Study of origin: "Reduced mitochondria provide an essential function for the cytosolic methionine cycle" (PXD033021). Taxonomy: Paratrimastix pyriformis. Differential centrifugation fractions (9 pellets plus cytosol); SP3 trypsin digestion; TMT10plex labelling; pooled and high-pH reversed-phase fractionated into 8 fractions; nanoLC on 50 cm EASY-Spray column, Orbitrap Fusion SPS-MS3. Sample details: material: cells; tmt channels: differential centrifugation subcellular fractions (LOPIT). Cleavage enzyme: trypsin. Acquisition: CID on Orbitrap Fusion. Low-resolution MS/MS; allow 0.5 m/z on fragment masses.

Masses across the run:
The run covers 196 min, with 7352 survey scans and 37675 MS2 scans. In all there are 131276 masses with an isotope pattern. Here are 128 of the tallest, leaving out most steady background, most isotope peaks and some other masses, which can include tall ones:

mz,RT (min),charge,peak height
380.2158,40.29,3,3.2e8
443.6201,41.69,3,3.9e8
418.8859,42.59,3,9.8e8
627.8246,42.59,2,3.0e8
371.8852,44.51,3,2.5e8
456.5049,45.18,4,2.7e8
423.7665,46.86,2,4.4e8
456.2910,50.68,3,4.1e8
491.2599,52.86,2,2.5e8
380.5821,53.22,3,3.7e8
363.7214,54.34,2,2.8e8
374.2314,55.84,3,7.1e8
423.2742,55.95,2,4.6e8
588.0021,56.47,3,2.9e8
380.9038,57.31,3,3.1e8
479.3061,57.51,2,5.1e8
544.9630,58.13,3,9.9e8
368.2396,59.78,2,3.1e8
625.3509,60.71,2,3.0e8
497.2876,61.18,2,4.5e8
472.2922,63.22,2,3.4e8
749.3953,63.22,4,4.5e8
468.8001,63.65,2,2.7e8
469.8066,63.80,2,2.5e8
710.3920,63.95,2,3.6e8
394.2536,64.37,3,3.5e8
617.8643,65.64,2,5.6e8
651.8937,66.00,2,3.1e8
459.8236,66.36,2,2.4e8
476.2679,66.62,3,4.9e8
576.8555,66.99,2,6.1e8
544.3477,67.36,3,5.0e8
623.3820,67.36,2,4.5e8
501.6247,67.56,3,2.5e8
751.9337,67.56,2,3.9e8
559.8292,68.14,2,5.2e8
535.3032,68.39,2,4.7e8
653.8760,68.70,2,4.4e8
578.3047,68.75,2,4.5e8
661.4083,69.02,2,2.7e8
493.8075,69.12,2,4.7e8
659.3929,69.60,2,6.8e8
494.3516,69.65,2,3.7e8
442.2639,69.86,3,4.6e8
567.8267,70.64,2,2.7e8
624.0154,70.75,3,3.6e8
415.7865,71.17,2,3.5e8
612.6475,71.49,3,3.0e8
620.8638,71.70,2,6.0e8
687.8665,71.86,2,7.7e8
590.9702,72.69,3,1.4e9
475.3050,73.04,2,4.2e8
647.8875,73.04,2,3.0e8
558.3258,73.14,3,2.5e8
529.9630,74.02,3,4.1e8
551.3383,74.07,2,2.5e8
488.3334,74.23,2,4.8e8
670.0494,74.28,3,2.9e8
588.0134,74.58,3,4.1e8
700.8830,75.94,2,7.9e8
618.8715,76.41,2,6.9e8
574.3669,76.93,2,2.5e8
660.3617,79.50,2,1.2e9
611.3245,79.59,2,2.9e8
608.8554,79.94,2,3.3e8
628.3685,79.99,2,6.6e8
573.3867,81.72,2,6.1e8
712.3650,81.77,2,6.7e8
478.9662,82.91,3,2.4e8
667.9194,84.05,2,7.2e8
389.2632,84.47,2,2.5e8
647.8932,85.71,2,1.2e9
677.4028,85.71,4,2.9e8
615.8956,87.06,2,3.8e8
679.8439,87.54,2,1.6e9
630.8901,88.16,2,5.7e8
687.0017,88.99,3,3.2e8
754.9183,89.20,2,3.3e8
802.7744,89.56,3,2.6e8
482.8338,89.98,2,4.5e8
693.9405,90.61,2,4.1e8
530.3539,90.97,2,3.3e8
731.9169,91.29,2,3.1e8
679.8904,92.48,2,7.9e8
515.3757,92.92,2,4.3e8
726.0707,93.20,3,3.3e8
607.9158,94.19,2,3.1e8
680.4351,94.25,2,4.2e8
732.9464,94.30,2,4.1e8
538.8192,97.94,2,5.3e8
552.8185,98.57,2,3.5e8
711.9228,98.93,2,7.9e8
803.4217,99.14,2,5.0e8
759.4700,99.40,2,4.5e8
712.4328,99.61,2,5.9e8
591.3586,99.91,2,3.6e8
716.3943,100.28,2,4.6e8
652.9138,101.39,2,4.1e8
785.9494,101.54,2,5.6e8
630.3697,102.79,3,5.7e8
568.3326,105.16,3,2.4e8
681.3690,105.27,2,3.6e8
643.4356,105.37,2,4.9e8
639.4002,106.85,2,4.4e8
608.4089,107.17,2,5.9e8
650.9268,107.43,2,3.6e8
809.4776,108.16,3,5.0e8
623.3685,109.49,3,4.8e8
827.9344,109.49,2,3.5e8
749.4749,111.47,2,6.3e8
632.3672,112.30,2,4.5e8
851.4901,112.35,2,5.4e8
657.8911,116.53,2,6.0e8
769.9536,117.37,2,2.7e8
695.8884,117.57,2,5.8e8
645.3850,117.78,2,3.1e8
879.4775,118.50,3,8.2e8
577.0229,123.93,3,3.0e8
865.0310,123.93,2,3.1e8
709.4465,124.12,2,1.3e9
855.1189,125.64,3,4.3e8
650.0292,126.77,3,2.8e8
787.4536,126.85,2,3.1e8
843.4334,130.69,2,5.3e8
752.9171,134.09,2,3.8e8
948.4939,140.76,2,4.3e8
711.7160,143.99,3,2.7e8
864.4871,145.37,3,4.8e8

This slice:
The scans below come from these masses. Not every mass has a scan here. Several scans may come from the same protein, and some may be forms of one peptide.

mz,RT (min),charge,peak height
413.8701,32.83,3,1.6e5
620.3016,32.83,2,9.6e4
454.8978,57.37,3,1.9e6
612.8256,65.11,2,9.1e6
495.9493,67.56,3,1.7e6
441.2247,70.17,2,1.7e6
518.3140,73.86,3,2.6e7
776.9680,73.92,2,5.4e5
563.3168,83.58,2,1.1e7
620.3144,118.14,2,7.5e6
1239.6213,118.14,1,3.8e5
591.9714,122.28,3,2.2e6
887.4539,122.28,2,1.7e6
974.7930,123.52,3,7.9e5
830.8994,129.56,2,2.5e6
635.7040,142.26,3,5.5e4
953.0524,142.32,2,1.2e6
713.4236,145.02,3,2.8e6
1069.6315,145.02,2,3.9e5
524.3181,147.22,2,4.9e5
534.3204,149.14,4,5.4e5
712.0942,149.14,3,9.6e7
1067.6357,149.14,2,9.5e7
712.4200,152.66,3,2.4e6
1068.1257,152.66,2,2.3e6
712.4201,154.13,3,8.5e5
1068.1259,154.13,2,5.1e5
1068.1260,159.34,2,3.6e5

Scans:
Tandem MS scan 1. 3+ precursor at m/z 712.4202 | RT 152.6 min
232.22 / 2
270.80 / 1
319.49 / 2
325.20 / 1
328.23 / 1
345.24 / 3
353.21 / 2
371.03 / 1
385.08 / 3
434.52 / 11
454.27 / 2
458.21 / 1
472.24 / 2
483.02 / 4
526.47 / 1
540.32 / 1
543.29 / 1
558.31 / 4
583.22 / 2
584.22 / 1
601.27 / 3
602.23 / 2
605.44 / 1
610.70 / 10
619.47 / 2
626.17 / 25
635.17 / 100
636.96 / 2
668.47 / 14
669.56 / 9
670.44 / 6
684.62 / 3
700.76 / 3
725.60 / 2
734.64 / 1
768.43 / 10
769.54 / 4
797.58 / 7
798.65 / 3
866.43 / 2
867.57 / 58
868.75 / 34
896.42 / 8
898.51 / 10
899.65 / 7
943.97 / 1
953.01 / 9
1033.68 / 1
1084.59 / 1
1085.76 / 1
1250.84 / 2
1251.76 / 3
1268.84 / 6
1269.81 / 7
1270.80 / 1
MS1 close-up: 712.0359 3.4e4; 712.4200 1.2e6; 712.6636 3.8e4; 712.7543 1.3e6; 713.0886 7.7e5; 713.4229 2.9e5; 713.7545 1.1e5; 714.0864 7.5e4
Sequences that fit:
  (+229.16)-NITPLVPSWTQ(+0.98)PIIIGR: firm
Protein: Isocitrate dehydrogenase [NADP] (PAPYR_1538, A0ABQ8USP9)
Peak identities:
y2 232.22
y3 345.24
b6++ 434.52
b3 558.31
b9-H2O++ 610.70
y11-H2O++ or y11-NH3++ 626.17
y11++ 635.17
y6 668.47
y12++ 684.62
b5 768.43
b5 isotope 769.54
y7 797.58
y7 isotope 798.65
b6 867.57
b6 isotope 868.75
y8 898.51
y8 isotope 899.65
b15++ 953.01
y9 1084.59
y11-NH3 1251.76
y11 1268.84

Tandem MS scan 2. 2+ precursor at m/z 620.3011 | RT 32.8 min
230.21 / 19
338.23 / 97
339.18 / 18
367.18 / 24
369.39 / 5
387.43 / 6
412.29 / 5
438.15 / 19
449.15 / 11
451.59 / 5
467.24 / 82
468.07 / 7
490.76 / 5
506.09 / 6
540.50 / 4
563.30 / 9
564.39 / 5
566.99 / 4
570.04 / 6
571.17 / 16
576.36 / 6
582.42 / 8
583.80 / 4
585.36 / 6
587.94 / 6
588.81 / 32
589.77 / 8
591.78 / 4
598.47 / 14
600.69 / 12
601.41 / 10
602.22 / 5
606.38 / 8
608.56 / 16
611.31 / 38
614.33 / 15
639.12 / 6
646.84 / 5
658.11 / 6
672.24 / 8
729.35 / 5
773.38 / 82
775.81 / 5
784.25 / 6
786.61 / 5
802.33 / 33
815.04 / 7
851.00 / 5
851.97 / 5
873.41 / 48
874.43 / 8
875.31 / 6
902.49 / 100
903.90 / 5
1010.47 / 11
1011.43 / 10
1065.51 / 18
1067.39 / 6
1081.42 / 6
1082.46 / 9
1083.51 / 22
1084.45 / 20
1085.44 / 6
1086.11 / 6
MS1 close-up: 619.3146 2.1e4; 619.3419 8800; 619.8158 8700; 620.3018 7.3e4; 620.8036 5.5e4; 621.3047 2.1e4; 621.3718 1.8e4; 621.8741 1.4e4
Sequences that fit:
  (+229.16)-HAYGDQ(+0.98)YR: firm
Protein: Isocitrate dehydrogenase [NADP] (PAPYR_1538, A0ABQ8USP9)
Peak identities:
y2 338.23
b1 367.18
b2 438.15
y3-H2O 449.15
y3 467.24
y3 isotope 468.07
b3 601.41
b3 isotope 602.22
precursor-H2O++ 611.31
b5 773.38
y6-H2O 784.25
y6 802.33
y7 873.41
b6 902.49
b7 1065.51

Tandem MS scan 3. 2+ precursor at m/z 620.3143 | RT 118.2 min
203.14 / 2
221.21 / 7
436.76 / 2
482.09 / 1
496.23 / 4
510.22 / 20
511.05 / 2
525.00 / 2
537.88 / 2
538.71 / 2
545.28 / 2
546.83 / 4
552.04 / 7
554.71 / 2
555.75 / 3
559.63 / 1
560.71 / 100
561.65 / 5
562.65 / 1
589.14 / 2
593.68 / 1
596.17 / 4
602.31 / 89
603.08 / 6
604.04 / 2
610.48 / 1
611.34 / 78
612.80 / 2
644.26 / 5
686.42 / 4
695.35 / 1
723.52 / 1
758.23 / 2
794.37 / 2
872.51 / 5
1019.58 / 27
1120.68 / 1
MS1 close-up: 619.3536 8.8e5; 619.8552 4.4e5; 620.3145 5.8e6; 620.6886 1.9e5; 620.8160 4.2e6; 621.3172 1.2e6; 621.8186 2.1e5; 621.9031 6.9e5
Sequences that fit:
  (+229.16)-WEVNNFTT: firm
Protein: Isocitrate dehydrogenase [NADP] (PAPYR_1538, A0ABQ8USP9)
Peak identities:
y2-H2O 203.14
y2 221.21
b2 545.28
y5 596.17
precursor-H2O++ 611.34
b3 644.26
b4 758.23
b5 872.51
b6 1019.58

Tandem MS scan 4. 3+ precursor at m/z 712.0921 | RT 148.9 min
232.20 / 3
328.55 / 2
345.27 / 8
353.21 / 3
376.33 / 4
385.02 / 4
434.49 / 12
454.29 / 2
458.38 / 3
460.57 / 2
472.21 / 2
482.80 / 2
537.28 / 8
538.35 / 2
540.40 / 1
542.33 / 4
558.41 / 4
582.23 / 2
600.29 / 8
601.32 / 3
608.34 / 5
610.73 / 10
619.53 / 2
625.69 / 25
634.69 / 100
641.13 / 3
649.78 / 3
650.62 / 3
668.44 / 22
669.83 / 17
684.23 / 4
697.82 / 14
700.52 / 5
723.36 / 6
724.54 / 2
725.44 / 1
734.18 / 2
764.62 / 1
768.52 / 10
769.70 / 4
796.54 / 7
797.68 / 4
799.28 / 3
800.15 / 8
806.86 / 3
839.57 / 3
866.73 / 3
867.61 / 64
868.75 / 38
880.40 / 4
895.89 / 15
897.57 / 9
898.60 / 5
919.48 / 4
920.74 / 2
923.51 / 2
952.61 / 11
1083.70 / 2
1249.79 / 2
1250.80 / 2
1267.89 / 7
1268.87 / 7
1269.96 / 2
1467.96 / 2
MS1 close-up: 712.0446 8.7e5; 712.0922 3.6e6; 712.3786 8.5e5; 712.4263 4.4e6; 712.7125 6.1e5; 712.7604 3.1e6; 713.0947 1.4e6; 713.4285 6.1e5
Against scan 1, this peptide measures about 0.98 Da lighter. Shared peaks include scan 1's b3, b5, b6, b6++, y2, y3, y6 and y11++.
Sequences that fit:
  (+229.16)-NITPLVPSWTQPIIIGR: firm
Protein: Isocitrate dehydrogenase [NADP] (PAPYR_1538, A0ABQ8USP9)
Peak identities:
y2 232.20
y3 345.27
b6++ 434.49
y4 458.38
y9++ 542.33
b3 558.41
y11++ 634.69
y6 668.44
b10++ 669.83
b11++ 734.18
b5 768.52
b5 isotope 769.70
y7 796.54
y7 isotope 797.68
b6 867.61
b6 isotope 868.75
b14++ or y16++ 895.89
y8 897.57
y8 isotope 898.60
y9 1083.70
y11 1267.89

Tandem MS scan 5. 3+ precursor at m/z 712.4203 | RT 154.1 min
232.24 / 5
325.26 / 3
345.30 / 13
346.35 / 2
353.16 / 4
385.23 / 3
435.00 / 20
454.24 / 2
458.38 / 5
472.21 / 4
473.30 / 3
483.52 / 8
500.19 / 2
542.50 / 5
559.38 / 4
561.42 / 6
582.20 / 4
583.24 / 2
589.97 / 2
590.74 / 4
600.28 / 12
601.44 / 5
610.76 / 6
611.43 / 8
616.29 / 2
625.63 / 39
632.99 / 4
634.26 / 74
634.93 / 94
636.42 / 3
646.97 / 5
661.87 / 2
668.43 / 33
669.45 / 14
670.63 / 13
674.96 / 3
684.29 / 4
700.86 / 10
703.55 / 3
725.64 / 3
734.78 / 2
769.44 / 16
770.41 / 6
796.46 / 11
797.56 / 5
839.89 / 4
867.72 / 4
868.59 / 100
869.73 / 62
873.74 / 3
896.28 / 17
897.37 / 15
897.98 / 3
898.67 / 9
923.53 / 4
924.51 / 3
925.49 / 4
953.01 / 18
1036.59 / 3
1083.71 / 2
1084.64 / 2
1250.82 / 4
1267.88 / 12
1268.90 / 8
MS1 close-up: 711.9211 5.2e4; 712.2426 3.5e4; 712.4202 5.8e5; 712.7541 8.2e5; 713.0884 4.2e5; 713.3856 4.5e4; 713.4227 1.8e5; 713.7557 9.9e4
The same precursor as scan 1, but 2 min later. A modification may sit on another residue here, which would move the fragments between the two sites. Shared peaks include that scan's b6++, b15++, y2 and y6.
Sequences that fit:
  (+229.16)-N(+0.98)ITPLVPSWTQPIIIGR: good
Protein: Isocitrate dehydrogenase [NADP] (PAPYR_1538, A0ABQ8USP9)
Peak identities:
y2 232.24
y3 or b1 345.30
b6++ 435.00
b3 559.38
y11-H2O++ 625.63
y11++ 634.26
y6 668.43
y6 isotope 669.45
b5 769.44
b5 isotope 770.41
y7 796.46
y7 isotope 797.56
b6 868.59
b6 isotope 869.73
y16++ or b14++ 896.28
b15++ 953.01
y9 1083.71
y11 1267.88
y11 isotope 1268.90

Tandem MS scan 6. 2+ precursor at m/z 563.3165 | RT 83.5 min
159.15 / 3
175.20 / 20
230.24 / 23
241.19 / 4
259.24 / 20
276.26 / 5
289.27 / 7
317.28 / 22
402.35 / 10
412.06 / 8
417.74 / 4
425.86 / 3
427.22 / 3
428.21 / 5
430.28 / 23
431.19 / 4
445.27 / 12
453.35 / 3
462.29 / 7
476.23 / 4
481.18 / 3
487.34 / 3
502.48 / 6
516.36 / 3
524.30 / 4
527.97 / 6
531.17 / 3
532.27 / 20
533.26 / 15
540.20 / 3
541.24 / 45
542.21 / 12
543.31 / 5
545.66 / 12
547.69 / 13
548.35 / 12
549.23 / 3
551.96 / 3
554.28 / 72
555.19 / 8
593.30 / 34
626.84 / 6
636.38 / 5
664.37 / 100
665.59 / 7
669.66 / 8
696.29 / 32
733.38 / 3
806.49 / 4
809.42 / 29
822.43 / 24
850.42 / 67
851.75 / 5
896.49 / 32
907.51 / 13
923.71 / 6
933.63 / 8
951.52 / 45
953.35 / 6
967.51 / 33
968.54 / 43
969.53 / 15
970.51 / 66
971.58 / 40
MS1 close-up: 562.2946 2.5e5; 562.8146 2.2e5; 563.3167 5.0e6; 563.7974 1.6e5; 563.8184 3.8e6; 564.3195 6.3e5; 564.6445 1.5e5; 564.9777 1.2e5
Sequences that fit:
  (+229.16)-SIYAWTR: firm
Protein: Isocitrate dehydrogenase [NADP] (PAPYR_1538, A0ABQ8USP9)
Peak identities:
imm(W) 159.15
y1 175.20
y2 276.26
a1 289.27
b1 317.28
a2 402.35
b2 430.28
b2 isotope 431.19
y3-NH3 445.27
y3 462.29
y4 533.26
precursor-H2O++ 554.28
b3 593.30
a4 636.38
b4 664.37
y5 696.29
y6 809.42
a5 822.43
b5 850.42
b6-H2O 933.63
b6 951.52

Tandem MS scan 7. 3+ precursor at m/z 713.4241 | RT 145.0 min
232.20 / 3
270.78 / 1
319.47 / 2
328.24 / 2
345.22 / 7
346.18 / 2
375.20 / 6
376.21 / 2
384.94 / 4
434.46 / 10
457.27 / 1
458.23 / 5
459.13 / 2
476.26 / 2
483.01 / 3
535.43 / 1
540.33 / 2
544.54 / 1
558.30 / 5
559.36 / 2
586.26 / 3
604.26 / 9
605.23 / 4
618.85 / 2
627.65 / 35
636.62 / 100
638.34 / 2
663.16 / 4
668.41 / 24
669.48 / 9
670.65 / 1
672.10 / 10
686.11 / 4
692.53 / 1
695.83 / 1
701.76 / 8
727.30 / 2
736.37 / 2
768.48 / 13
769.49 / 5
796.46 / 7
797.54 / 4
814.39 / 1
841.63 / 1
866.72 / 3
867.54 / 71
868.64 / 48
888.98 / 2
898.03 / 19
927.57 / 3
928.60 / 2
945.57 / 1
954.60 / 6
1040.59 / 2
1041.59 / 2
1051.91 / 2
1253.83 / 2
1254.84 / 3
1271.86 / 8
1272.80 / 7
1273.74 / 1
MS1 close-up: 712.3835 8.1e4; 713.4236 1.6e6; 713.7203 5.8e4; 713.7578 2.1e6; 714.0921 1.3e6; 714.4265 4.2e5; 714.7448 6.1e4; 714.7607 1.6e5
Against scan 4, the neutral mass is about 4.00 Da heavier. Shared peaks include that scan's b5, b6, b6++, y2, y3, y4, y6 and y7. Moved by the same mass, divided by the ion's charge: scan 4's b10++ to 672.10, y11++ to 636.62.
Sequences that fit:
  (+229.16)-NITPLVPSW(+3.99)TQPIIIGR: good
Protein: Isocitrate dehydrogenase [NADP] (PAPYR_1538, A0ABQ8USP9)
Peak identities:
y2 232.20
y3 345.22
b6++ 434.46
b2 457.27
y4 458.23
y4 isotope 459.13
b3-H2O 540.33
b3 558.30
b3 isotope 559.36
y11-H2O++ 627.65
y11++ 636.62
y6 668.41
y6 isotope 669.48
b10++ 672.10
y12++ 686.11
b5 768.48
b5 isotope 769.49
y7 796.46
y7 isotope 797.54
b6 867.54
b6 isotope 868.64

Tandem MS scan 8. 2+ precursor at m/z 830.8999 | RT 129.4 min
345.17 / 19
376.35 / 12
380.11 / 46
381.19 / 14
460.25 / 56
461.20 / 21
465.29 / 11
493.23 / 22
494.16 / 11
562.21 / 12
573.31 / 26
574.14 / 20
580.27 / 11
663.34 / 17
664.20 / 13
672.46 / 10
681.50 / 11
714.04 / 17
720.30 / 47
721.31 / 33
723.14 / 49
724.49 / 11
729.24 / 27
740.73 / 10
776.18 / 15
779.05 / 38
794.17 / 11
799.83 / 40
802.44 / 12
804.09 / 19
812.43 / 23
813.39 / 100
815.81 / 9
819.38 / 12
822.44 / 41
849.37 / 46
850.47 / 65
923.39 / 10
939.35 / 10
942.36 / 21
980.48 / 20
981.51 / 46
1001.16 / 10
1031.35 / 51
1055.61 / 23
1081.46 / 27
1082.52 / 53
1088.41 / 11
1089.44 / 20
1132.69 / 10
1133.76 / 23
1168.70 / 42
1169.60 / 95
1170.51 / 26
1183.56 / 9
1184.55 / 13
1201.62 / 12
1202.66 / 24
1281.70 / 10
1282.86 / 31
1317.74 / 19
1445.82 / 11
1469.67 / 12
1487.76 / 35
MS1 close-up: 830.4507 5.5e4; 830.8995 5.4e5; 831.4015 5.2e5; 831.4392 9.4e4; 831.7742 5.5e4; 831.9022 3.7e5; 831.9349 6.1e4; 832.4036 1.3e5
Sequences that fit:
  SEYLSTMEFLDAVR: firm
Protein: Isocitrate dehydrogenase [NADP] (PAPYR_1538, A0ABQ8USP9)
Peak identities:
y3 345.17
b3 380.11
b3 isotope 381.19
y4 460.25
y4 isotope 461.20
a4 465.29
b4 493.23
b5-H2O 562.21
y5 573.31
b5 580.27
b6-H2O 663.34
y6 720.30
y12++ 723.14
b7 812.43
y7 849.37
b8-H2O 923.39
y8 980.48
y9 1081.46
b9 1088.41
y10 1168.70
b10-H2O 1183.56
b10 1201.62
y11 1281.70

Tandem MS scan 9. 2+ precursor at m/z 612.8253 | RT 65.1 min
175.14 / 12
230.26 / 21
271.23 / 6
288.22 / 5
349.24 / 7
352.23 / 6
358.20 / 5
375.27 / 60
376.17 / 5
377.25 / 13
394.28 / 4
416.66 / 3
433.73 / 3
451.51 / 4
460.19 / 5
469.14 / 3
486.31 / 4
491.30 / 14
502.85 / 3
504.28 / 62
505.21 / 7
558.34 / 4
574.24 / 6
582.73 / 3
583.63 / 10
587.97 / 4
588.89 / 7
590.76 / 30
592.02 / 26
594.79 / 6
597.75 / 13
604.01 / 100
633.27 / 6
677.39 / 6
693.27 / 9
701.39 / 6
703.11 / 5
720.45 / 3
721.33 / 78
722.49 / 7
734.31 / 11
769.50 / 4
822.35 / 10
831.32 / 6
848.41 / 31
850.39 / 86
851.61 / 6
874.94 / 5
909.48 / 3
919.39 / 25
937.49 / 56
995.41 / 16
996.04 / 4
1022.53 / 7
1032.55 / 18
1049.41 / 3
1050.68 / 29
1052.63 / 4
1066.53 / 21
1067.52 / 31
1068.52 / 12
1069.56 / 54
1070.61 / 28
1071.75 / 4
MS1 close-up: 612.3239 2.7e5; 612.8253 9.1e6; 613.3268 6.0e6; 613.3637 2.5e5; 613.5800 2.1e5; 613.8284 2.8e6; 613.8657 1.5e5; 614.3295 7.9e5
Sequences that fit:
  (+229.16)-FNTEESIR: firm
Protein: Isocitrate dehydrogenase [NADP] (PAPYR_1538, A0ABQ8USP9)
Peak identities:
y1 175.14
y2-NH3 271.23
y2 288.22
a1 349.24
y3-NH3 358.20
y3 375.27
y3 isotope 376.17
b1 377.25
y4-H2O 486.31
b2 491.30
y4 504.28
y4 isotope 505.21
b3-H2O 574.24
precursor-H2O++ 604.01
y5 633.27
b4 721.33
b4 isotope 722.49
y6 734.31
y7-NH3 831.32
y7 848.41
b5 850.39
a6 909.48
b6-H2O 919.39
b6 937.49
a7 1022.53
b7-H2O 1032.55
b7 1050.68

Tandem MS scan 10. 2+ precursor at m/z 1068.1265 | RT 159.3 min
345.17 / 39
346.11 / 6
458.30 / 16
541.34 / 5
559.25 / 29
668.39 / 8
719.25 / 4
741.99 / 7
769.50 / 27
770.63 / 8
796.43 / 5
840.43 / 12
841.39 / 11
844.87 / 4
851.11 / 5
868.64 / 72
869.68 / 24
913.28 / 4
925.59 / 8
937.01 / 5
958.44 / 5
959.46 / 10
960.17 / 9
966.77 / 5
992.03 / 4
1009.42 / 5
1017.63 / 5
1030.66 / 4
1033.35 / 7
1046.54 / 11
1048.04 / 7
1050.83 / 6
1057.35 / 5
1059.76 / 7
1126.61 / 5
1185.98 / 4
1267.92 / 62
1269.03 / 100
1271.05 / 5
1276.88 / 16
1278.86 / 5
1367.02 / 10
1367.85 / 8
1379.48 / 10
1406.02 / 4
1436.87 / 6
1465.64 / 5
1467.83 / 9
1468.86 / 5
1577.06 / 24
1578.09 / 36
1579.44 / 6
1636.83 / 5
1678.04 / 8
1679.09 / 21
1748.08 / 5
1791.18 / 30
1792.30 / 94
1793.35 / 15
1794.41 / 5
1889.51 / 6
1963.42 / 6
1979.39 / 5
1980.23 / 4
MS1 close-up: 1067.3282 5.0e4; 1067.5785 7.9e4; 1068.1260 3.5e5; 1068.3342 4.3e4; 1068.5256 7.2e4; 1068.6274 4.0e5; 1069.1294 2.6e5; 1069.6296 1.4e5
Same neutral mass as scan 5, in a different charge state, but 5 min later. Recurring here: scan 5's b3, b5, b6, y6, y7 and y11.
Sequences that fit:
  (+229.16)-N(+0.98)ITPLVPSWTQPIIIGR: tentative
Protein: Isocitrate dehydrogenase [NADP] (PAPYR_1538, A0ABQ8USP9), if the peptide is right
Peak identities:
b1 or y3 345.17
y4 or b2 458.30
b3-H2O 541.34
b3 559.25
y6 668.39
b5 769.50
b5 isotope 770.63
y7 796.43
a6 840.43
b6 868.64
b6 isotope 869.68
y11 1267.92
y12 1367.02
y12 isotope 1367.85
b11 1467.83
b11 isotope 1468.86
y14 1577.06
y15 or b13 1678.04
y16 or b14 1791.18

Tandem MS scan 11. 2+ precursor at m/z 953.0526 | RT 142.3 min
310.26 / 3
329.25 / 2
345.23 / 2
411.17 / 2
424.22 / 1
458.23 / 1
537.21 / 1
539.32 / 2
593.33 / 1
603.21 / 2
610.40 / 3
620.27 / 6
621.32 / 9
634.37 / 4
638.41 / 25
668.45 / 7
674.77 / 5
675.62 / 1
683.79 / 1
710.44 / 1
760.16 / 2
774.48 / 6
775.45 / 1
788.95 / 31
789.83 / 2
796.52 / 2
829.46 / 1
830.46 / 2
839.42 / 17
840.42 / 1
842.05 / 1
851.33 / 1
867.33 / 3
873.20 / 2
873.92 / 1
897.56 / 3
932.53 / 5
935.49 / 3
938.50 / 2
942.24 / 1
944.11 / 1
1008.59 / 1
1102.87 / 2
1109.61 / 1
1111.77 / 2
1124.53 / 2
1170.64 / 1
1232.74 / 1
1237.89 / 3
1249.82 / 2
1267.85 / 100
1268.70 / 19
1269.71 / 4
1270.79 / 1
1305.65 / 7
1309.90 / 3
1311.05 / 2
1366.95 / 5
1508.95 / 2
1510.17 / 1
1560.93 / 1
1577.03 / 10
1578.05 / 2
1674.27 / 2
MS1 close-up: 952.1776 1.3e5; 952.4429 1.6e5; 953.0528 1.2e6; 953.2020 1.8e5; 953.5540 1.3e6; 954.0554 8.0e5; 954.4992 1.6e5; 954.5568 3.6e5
Against scan 4, the neutral mass is about 229.16 Da lighter. Shared peaks include scan 4's y3, y6, y8, y11 and y11++. Moved by the same mass: that scan's b6 to 638.41.
Sequences that fit:
  NITPLVPSWTQPIIIGR: firm
Protein: Isocitrate dehydrogenase [NADP] (PAPYR_1538, A0ABQ8USP9)
Peak identities:
y3 345.23
a6 610.40
b6-H2O 620.27
b6-NH3 621.32
y11++ 634.37
b6 638.41
y6 668.45
y14++ 788.95
y15++ 839.42
y8 897.56
b11 1237.89
y11 1267.85
y11 isotope 1268.70
y12 1366.95
y14 1577.03
y14 isotope 1578.05

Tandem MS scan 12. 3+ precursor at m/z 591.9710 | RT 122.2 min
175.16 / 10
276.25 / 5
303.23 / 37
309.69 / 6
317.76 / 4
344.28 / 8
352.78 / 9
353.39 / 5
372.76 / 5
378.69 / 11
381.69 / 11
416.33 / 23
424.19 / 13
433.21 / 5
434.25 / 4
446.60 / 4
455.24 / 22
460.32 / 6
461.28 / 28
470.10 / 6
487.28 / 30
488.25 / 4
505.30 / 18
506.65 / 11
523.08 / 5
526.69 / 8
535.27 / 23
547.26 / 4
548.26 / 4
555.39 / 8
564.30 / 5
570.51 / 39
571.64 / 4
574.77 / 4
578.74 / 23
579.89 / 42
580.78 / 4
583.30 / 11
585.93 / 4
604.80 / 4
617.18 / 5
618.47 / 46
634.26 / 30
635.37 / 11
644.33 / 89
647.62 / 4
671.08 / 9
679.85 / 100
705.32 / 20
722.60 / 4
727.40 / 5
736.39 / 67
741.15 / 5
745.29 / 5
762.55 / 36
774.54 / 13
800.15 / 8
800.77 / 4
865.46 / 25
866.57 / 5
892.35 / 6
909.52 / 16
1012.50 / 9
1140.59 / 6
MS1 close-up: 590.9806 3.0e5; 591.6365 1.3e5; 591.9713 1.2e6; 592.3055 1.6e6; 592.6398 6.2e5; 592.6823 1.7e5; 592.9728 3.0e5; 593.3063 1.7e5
Sequences that fit:
  (+229.16)-GFALSC(+57.02)FQM(+15.99)ALQR: firm
Protein: Isocitrate dehydrogenase [NADP] (PAPYR_1538, A0ABQ8USP9)
Peak identities:
y1 175.16
y2 303.23
y5++ 317.76
y6++ 381.69
y3 416.33
b6++ 433.21
y7++ 455.24
y4 or b3-H2O 487.28
b3 505.30
b7++ 506.65
y8++ 535.27
y9++ 578.74
b4 618.47
y5 634.26
b9++ 644.33
y11++ or b10-H2O++ 671.08
b10++ 679.85
b5 705.32
b11-H2O++ 727.40
b11++ 736.39
y6 762.55
b6 865.46
b6 isotope 866.57
y7 909.52
b7 1012.50
b8 1140.59

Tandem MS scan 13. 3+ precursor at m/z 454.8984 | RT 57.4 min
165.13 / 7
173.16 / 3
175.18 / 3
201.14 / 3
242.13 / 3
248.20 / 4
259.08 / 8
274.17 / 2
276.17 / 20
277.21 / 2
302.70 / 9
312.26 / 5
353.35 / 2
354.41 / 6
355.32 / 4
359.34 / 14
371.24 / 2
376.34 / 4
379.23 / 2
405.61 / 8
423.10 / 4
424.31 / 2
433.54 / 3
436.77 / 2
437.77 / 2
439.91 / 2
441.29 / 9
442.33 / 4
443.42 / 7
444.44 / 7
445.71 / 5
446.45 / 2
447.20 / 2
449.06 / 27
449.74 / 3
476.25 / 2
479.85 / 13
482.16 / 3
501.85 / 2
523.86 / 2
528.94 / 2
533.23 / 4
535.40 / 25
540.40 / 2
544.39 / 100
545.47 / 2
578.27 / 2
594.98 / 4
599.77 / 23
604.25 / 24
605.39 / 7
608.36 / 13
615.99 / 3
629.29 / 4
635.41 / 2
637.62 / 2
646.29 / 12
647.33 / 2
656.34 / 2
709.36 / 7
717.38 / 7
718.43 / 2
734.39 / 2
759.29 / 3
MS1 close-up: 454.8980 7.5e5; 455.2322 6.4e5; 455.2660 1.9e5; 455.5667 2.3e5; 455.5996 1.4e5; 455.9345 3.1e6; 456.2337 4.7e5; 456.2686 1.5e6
Sequences that fit:
  FQEAGIIYEHR: firm
Protein: Isocitrate dehydrogenase [NADP] (PAPYR_1538, A0ABQ8USP9)
Peak identities:
y1 175.18
a2 248.20
b2-NH3 259.08
b2 276.17
y4++ 302.70
y2 312.26
y5++ 359.34
y3 441.29
precursor-H2O+++ 449.06
y8++ 479.85
b5 533.23
y9-H2O++ 535.40
y9++ 544.39
b10++ 594.98
y4 604.25
y4 isotope 605.39
y10++ 608.36
b6 646.29
b6 isotope 647.33
y5 717.38
y5 isotope 718.43

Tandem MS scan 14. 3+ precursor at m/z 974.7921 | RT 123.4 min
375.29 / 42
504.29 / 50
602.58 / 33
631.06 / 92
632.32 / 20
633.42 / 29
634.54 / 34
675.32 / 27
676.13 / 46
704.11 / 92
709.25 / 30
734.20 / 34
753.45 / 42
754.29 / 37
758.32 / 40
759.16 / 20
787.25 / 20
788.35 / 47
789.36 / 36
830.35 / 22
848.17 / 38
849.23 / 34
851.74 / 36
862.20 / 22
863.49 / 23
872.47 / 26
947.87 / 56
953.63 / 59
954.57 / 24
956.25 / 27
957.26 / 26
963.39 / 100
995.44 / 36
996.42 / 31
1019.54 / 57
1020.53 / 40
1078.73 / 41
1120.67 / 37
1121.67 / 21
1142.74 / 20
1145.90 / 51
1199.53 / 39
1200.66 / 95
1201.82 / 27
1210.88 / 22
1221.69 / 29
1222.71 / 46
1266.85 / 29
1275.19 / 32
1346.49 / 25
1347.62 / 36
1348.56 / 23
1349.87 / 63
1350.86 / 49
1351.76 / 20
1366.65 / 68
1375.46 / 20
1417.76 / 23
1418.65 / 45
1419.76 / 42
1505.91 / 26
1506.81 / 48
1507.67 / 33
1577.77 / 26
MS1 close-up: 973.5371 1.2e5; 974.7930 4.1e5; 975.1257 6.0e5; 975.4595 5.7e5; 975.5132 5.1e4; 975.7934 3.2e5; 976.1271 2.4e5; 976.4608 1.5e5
Relative to scan 3, this peptide measures about 1682.74 Da heavier. Shared peaks include scan 3's b4, b5 and b6.
Sequences that fit:
  (+229.16)-WEVNNFTTGAGVAM(+15.99)GM(+15.99)FNTEESIR: firm
Protein: Isocitrate dehydrogenase [NADP] (PAPYR_1538, A0ABQ8USP9)
Peak identities:
y3 375.29
y4 504.29
y5 633.42
b10++ 675.32
y12++ 709.25
b12++ 753.45
b4 758.32
b4 isotope 759.16
y14++ 787.25
y7-H2O 830.35
y16++ 851.74
b5 872.47
y8 995.44
b6 1019.54
b6 isotope 1020.53
b7 1120.67
b7 isotope 1121.67
b19++ 1145.90
y10 1199.53
b8 1221.69
y11 1346.49
y12 1417.76
b12 1505.91

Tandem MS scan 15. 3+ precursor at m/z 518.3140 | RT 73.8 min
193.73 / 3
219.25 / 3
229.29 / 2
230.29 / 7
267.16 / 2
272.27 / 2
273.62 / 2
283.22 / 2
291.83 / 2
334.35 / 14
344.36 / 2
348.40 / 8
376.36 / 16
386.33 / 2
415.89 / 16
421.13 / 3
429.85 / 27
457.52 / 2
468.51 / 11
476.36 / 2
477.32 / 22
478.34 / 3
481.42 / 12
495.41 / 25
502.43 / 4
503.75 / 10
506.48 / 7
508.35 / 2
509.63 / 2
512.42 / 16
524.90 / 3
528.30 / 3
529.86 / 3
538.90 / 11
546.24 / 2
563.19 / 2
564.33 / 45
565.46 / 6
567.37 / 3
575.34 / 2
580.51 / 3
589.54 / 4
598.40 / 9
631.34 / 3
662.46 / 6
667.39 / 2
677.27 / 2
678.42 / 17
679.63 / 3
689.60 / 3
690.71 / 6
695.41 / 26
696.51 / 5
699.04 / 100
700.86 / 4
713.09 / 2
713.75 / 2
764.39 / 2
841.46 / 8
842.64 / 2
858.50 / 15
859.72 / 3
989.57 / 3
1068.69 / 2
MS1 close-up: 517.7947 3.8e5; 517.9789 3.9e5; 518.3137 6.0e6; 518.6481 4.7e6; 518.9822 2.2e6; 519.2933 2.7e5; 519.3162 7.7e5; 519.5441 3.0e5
Sequences that fit:
  (+229.16)-RVPLYMSTK(+229.16): firm
Protein: Isocitrate dehydrogenase [NADP] (PAPYR_1538, A0ABQ8USP9)
Peak identities:
b1++ 193.73
b4++ or y4++ 348.40
y1 376.36
b1 386.33
y5++ or b5++ 429.85
y2 477.32
y2 isotope 478.34
b6++ 495.41
precursor-H2O+++ 512.42
b7++ 538.90
y3 564.33
b8++ 589.54
y4-NH3 or b4-NH3 678.42
y4 695.41
y4 isotope 696.51
y5-NH3 841.46
y5-NH3 isotope 842.64
y5 or b5 858.50
b6 989.57
y7 1068.69

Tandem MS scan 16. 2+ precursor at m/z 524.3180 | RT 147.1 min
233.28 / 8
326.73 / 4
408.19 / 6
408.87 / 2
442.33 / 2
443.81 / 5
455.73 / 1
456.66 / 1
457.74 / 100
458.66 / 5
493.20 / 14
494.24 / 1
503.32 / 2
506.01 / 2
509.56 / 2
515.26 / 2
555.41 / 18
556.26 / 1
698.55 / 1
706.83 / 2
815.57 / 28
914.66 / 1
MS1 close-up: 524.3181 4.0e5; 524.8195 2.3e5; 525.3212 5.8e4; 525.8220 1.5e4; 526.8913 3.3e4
Sequences that fit:
  (+229.16)-LVLPYVD: firm
Protein: Isocitrate dehydrogenase [NADP] (PAPYR_1538, A0ABQ8USP9)
Peak identities:
y2 233.28
b2 442.33
y4 493.20
y4 isotope 494.24
b3 555.41
b3 isotope 556.26
b5 815.57
b6 914.66

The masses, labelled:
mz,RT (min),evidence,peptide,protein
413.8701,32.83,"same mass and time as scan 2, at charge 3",(+229.16)-HAYGDQ(+0.98)YR,Isocitrate dehydrogenase [NADP] (A0ABQ8USP9)
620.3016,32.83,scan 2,(+229.16)-HAYGDQ(+0.98)YR,Isocitrate dehydrogenase [NADP] (A0ABQ8USP9)
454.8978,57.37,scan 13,FQEAGIIYEHR,Isocitrate dehydrogenase [NADP] (A0ABQ8USP9)
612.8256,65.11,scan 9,(+229.16)-FNTEESIR,Isocitrate dehydrogenase [NADP] (A0ABQ8USP9)
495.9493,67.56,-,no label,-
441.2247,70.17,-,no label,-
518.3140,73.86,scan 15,(+229.16)-RVPLYMSTK(+229.16),Isocitrate dehydrogenase [NADP] (A0ABQ8USP9)
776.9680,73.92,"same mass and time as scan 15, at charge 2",(+229.16)-RVPLYMSTK(+229.16),Isocitrate dehydrogenase [NADP] (A0ABQ8USP9)
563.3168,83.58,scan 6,(+229.16)-SIYAWTR,Isocitrate dehydrogenase [NADP] (A0ABQ8USP9)
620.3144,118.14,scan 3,(+229.16)-WEVNNFTT,Isocitrate dehydrogenase [NADP] (A0ABQ8USP9)
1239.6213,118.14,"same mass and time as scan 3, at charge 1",(+229.16)-WEVNNFTT,Isocitrate dehydrogenase [NADP] (A0ABQ8USP9)
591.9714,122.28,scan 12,(+229.16)-GFALSC(+57.02)FQM(+15.99)ALQR,Isocitrate dehydrogenase [NADP] (A0ABQ8USP9)
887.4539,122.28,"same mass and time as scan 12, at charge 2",(+229.16)-GFALSC(+57.02)FQM(+15.99)ALQR,Isocitrate dehydrogenase [NADP] (A0ABQ8USP9)
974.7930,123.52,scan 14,(+229.16)-WEVNNFTTGAGVAM(+15.99)GM(+15.99)FNTEESIR,Isocitrate dehydrogenase [NADP] (A0ABQ8USP9)
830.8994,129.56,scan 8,SEYLSTMEFLDAVR,Isocitrate dehydrogenase [NADP] (A0ABQ8USP9)
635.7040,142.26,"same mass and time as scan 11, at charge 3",NITPLVPSWTQPIIIGR,Isocitrate dehydrogenase [NADP] (A0ABQ8USP9)
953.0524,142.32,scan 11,NITPLVPSWTQPIIIGR,Isocitrate dehydrogenase [NADP] (A0ABQ8USP9)
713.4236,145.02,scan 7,(+229.16)-NITPLVPSW(+3.99)TQPIIIGR,Isocitrate dehydrogenase [NADP] (A0ABQ8USP9)
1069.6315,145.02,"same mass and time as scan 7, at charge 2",(+229.16)-NITPLVPSW(+3.99)TQPIIIGR,Isocitrate dehydrogenase [NADP] (A0ABQ8USP9)
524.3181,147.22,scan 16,(+229.16)-LVLPYVD,Isocitrate dehydrogenase [NADP] (A0ABQ8USP9)
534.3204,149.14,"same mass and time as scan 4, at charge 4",(+229.16)-NITPLVPSWTQPIIIGR,Isocitrate dehydrogenase [NADP] (A0ABQ8USP9)
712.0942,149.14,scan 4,(+229.16)-NITPLVPSWTQPIIIGR,Isocitrate dehydrogenase [NADP] (A0ABQ8USP9)
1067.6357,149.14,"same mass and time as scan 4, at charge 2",(+229.16)-NITPLVPSWTQPIIIGR,Isocitrate dehydrogenase [NADP] (A0ABQ8USP9)
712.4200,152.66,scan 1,(+229.16)-NITPLVPSWTQ(+0.98)PIIIGR,Isocitrate dehydrogenase [NADP] (A0ABQ8USP9)
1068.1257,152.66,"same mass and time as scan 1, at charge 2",(+229.16)-NITPLVPSWTQ(+0.98)PIIIGR,Isocitrate dehydrogenase [NADP] (A0ABQ8USP9)
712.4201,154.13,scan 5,(+229.16)-N(+0.98)ITPLVPSWTQPIIIGR,Isocitrate dehydrogenase [NADP] (A0ABQ8USP9)
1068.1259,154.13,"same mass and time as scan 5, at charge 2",(+229.16)-N(+0.98)ITPLVPSWTQPIIIGR,Isocitrate dehydrogenase [NADP] (A0ABQ8USP9)
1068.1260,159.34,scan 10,(+229.16)-N(+0.98)ITPLVPSWTQPIIIGR (uncertain),"Isocitrate dehydrogenase [NADP] (A0ABQ8USP9), if the peptide is right"

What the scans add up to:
- Scans 1, 2, 3, 4, 5, 6, 7, 8, 9, 11, 12, 13, 14, 15 and 16: 11 peptides of Isocitrate dehydrogenase [NADP] (PAPYR_1538, A0ABQ8USP9). These scans cover residues 32-38, 118-142, 168-213, 240-250, 333-339 and 390-403 of its 415 residues. Scan 10 may belong here too.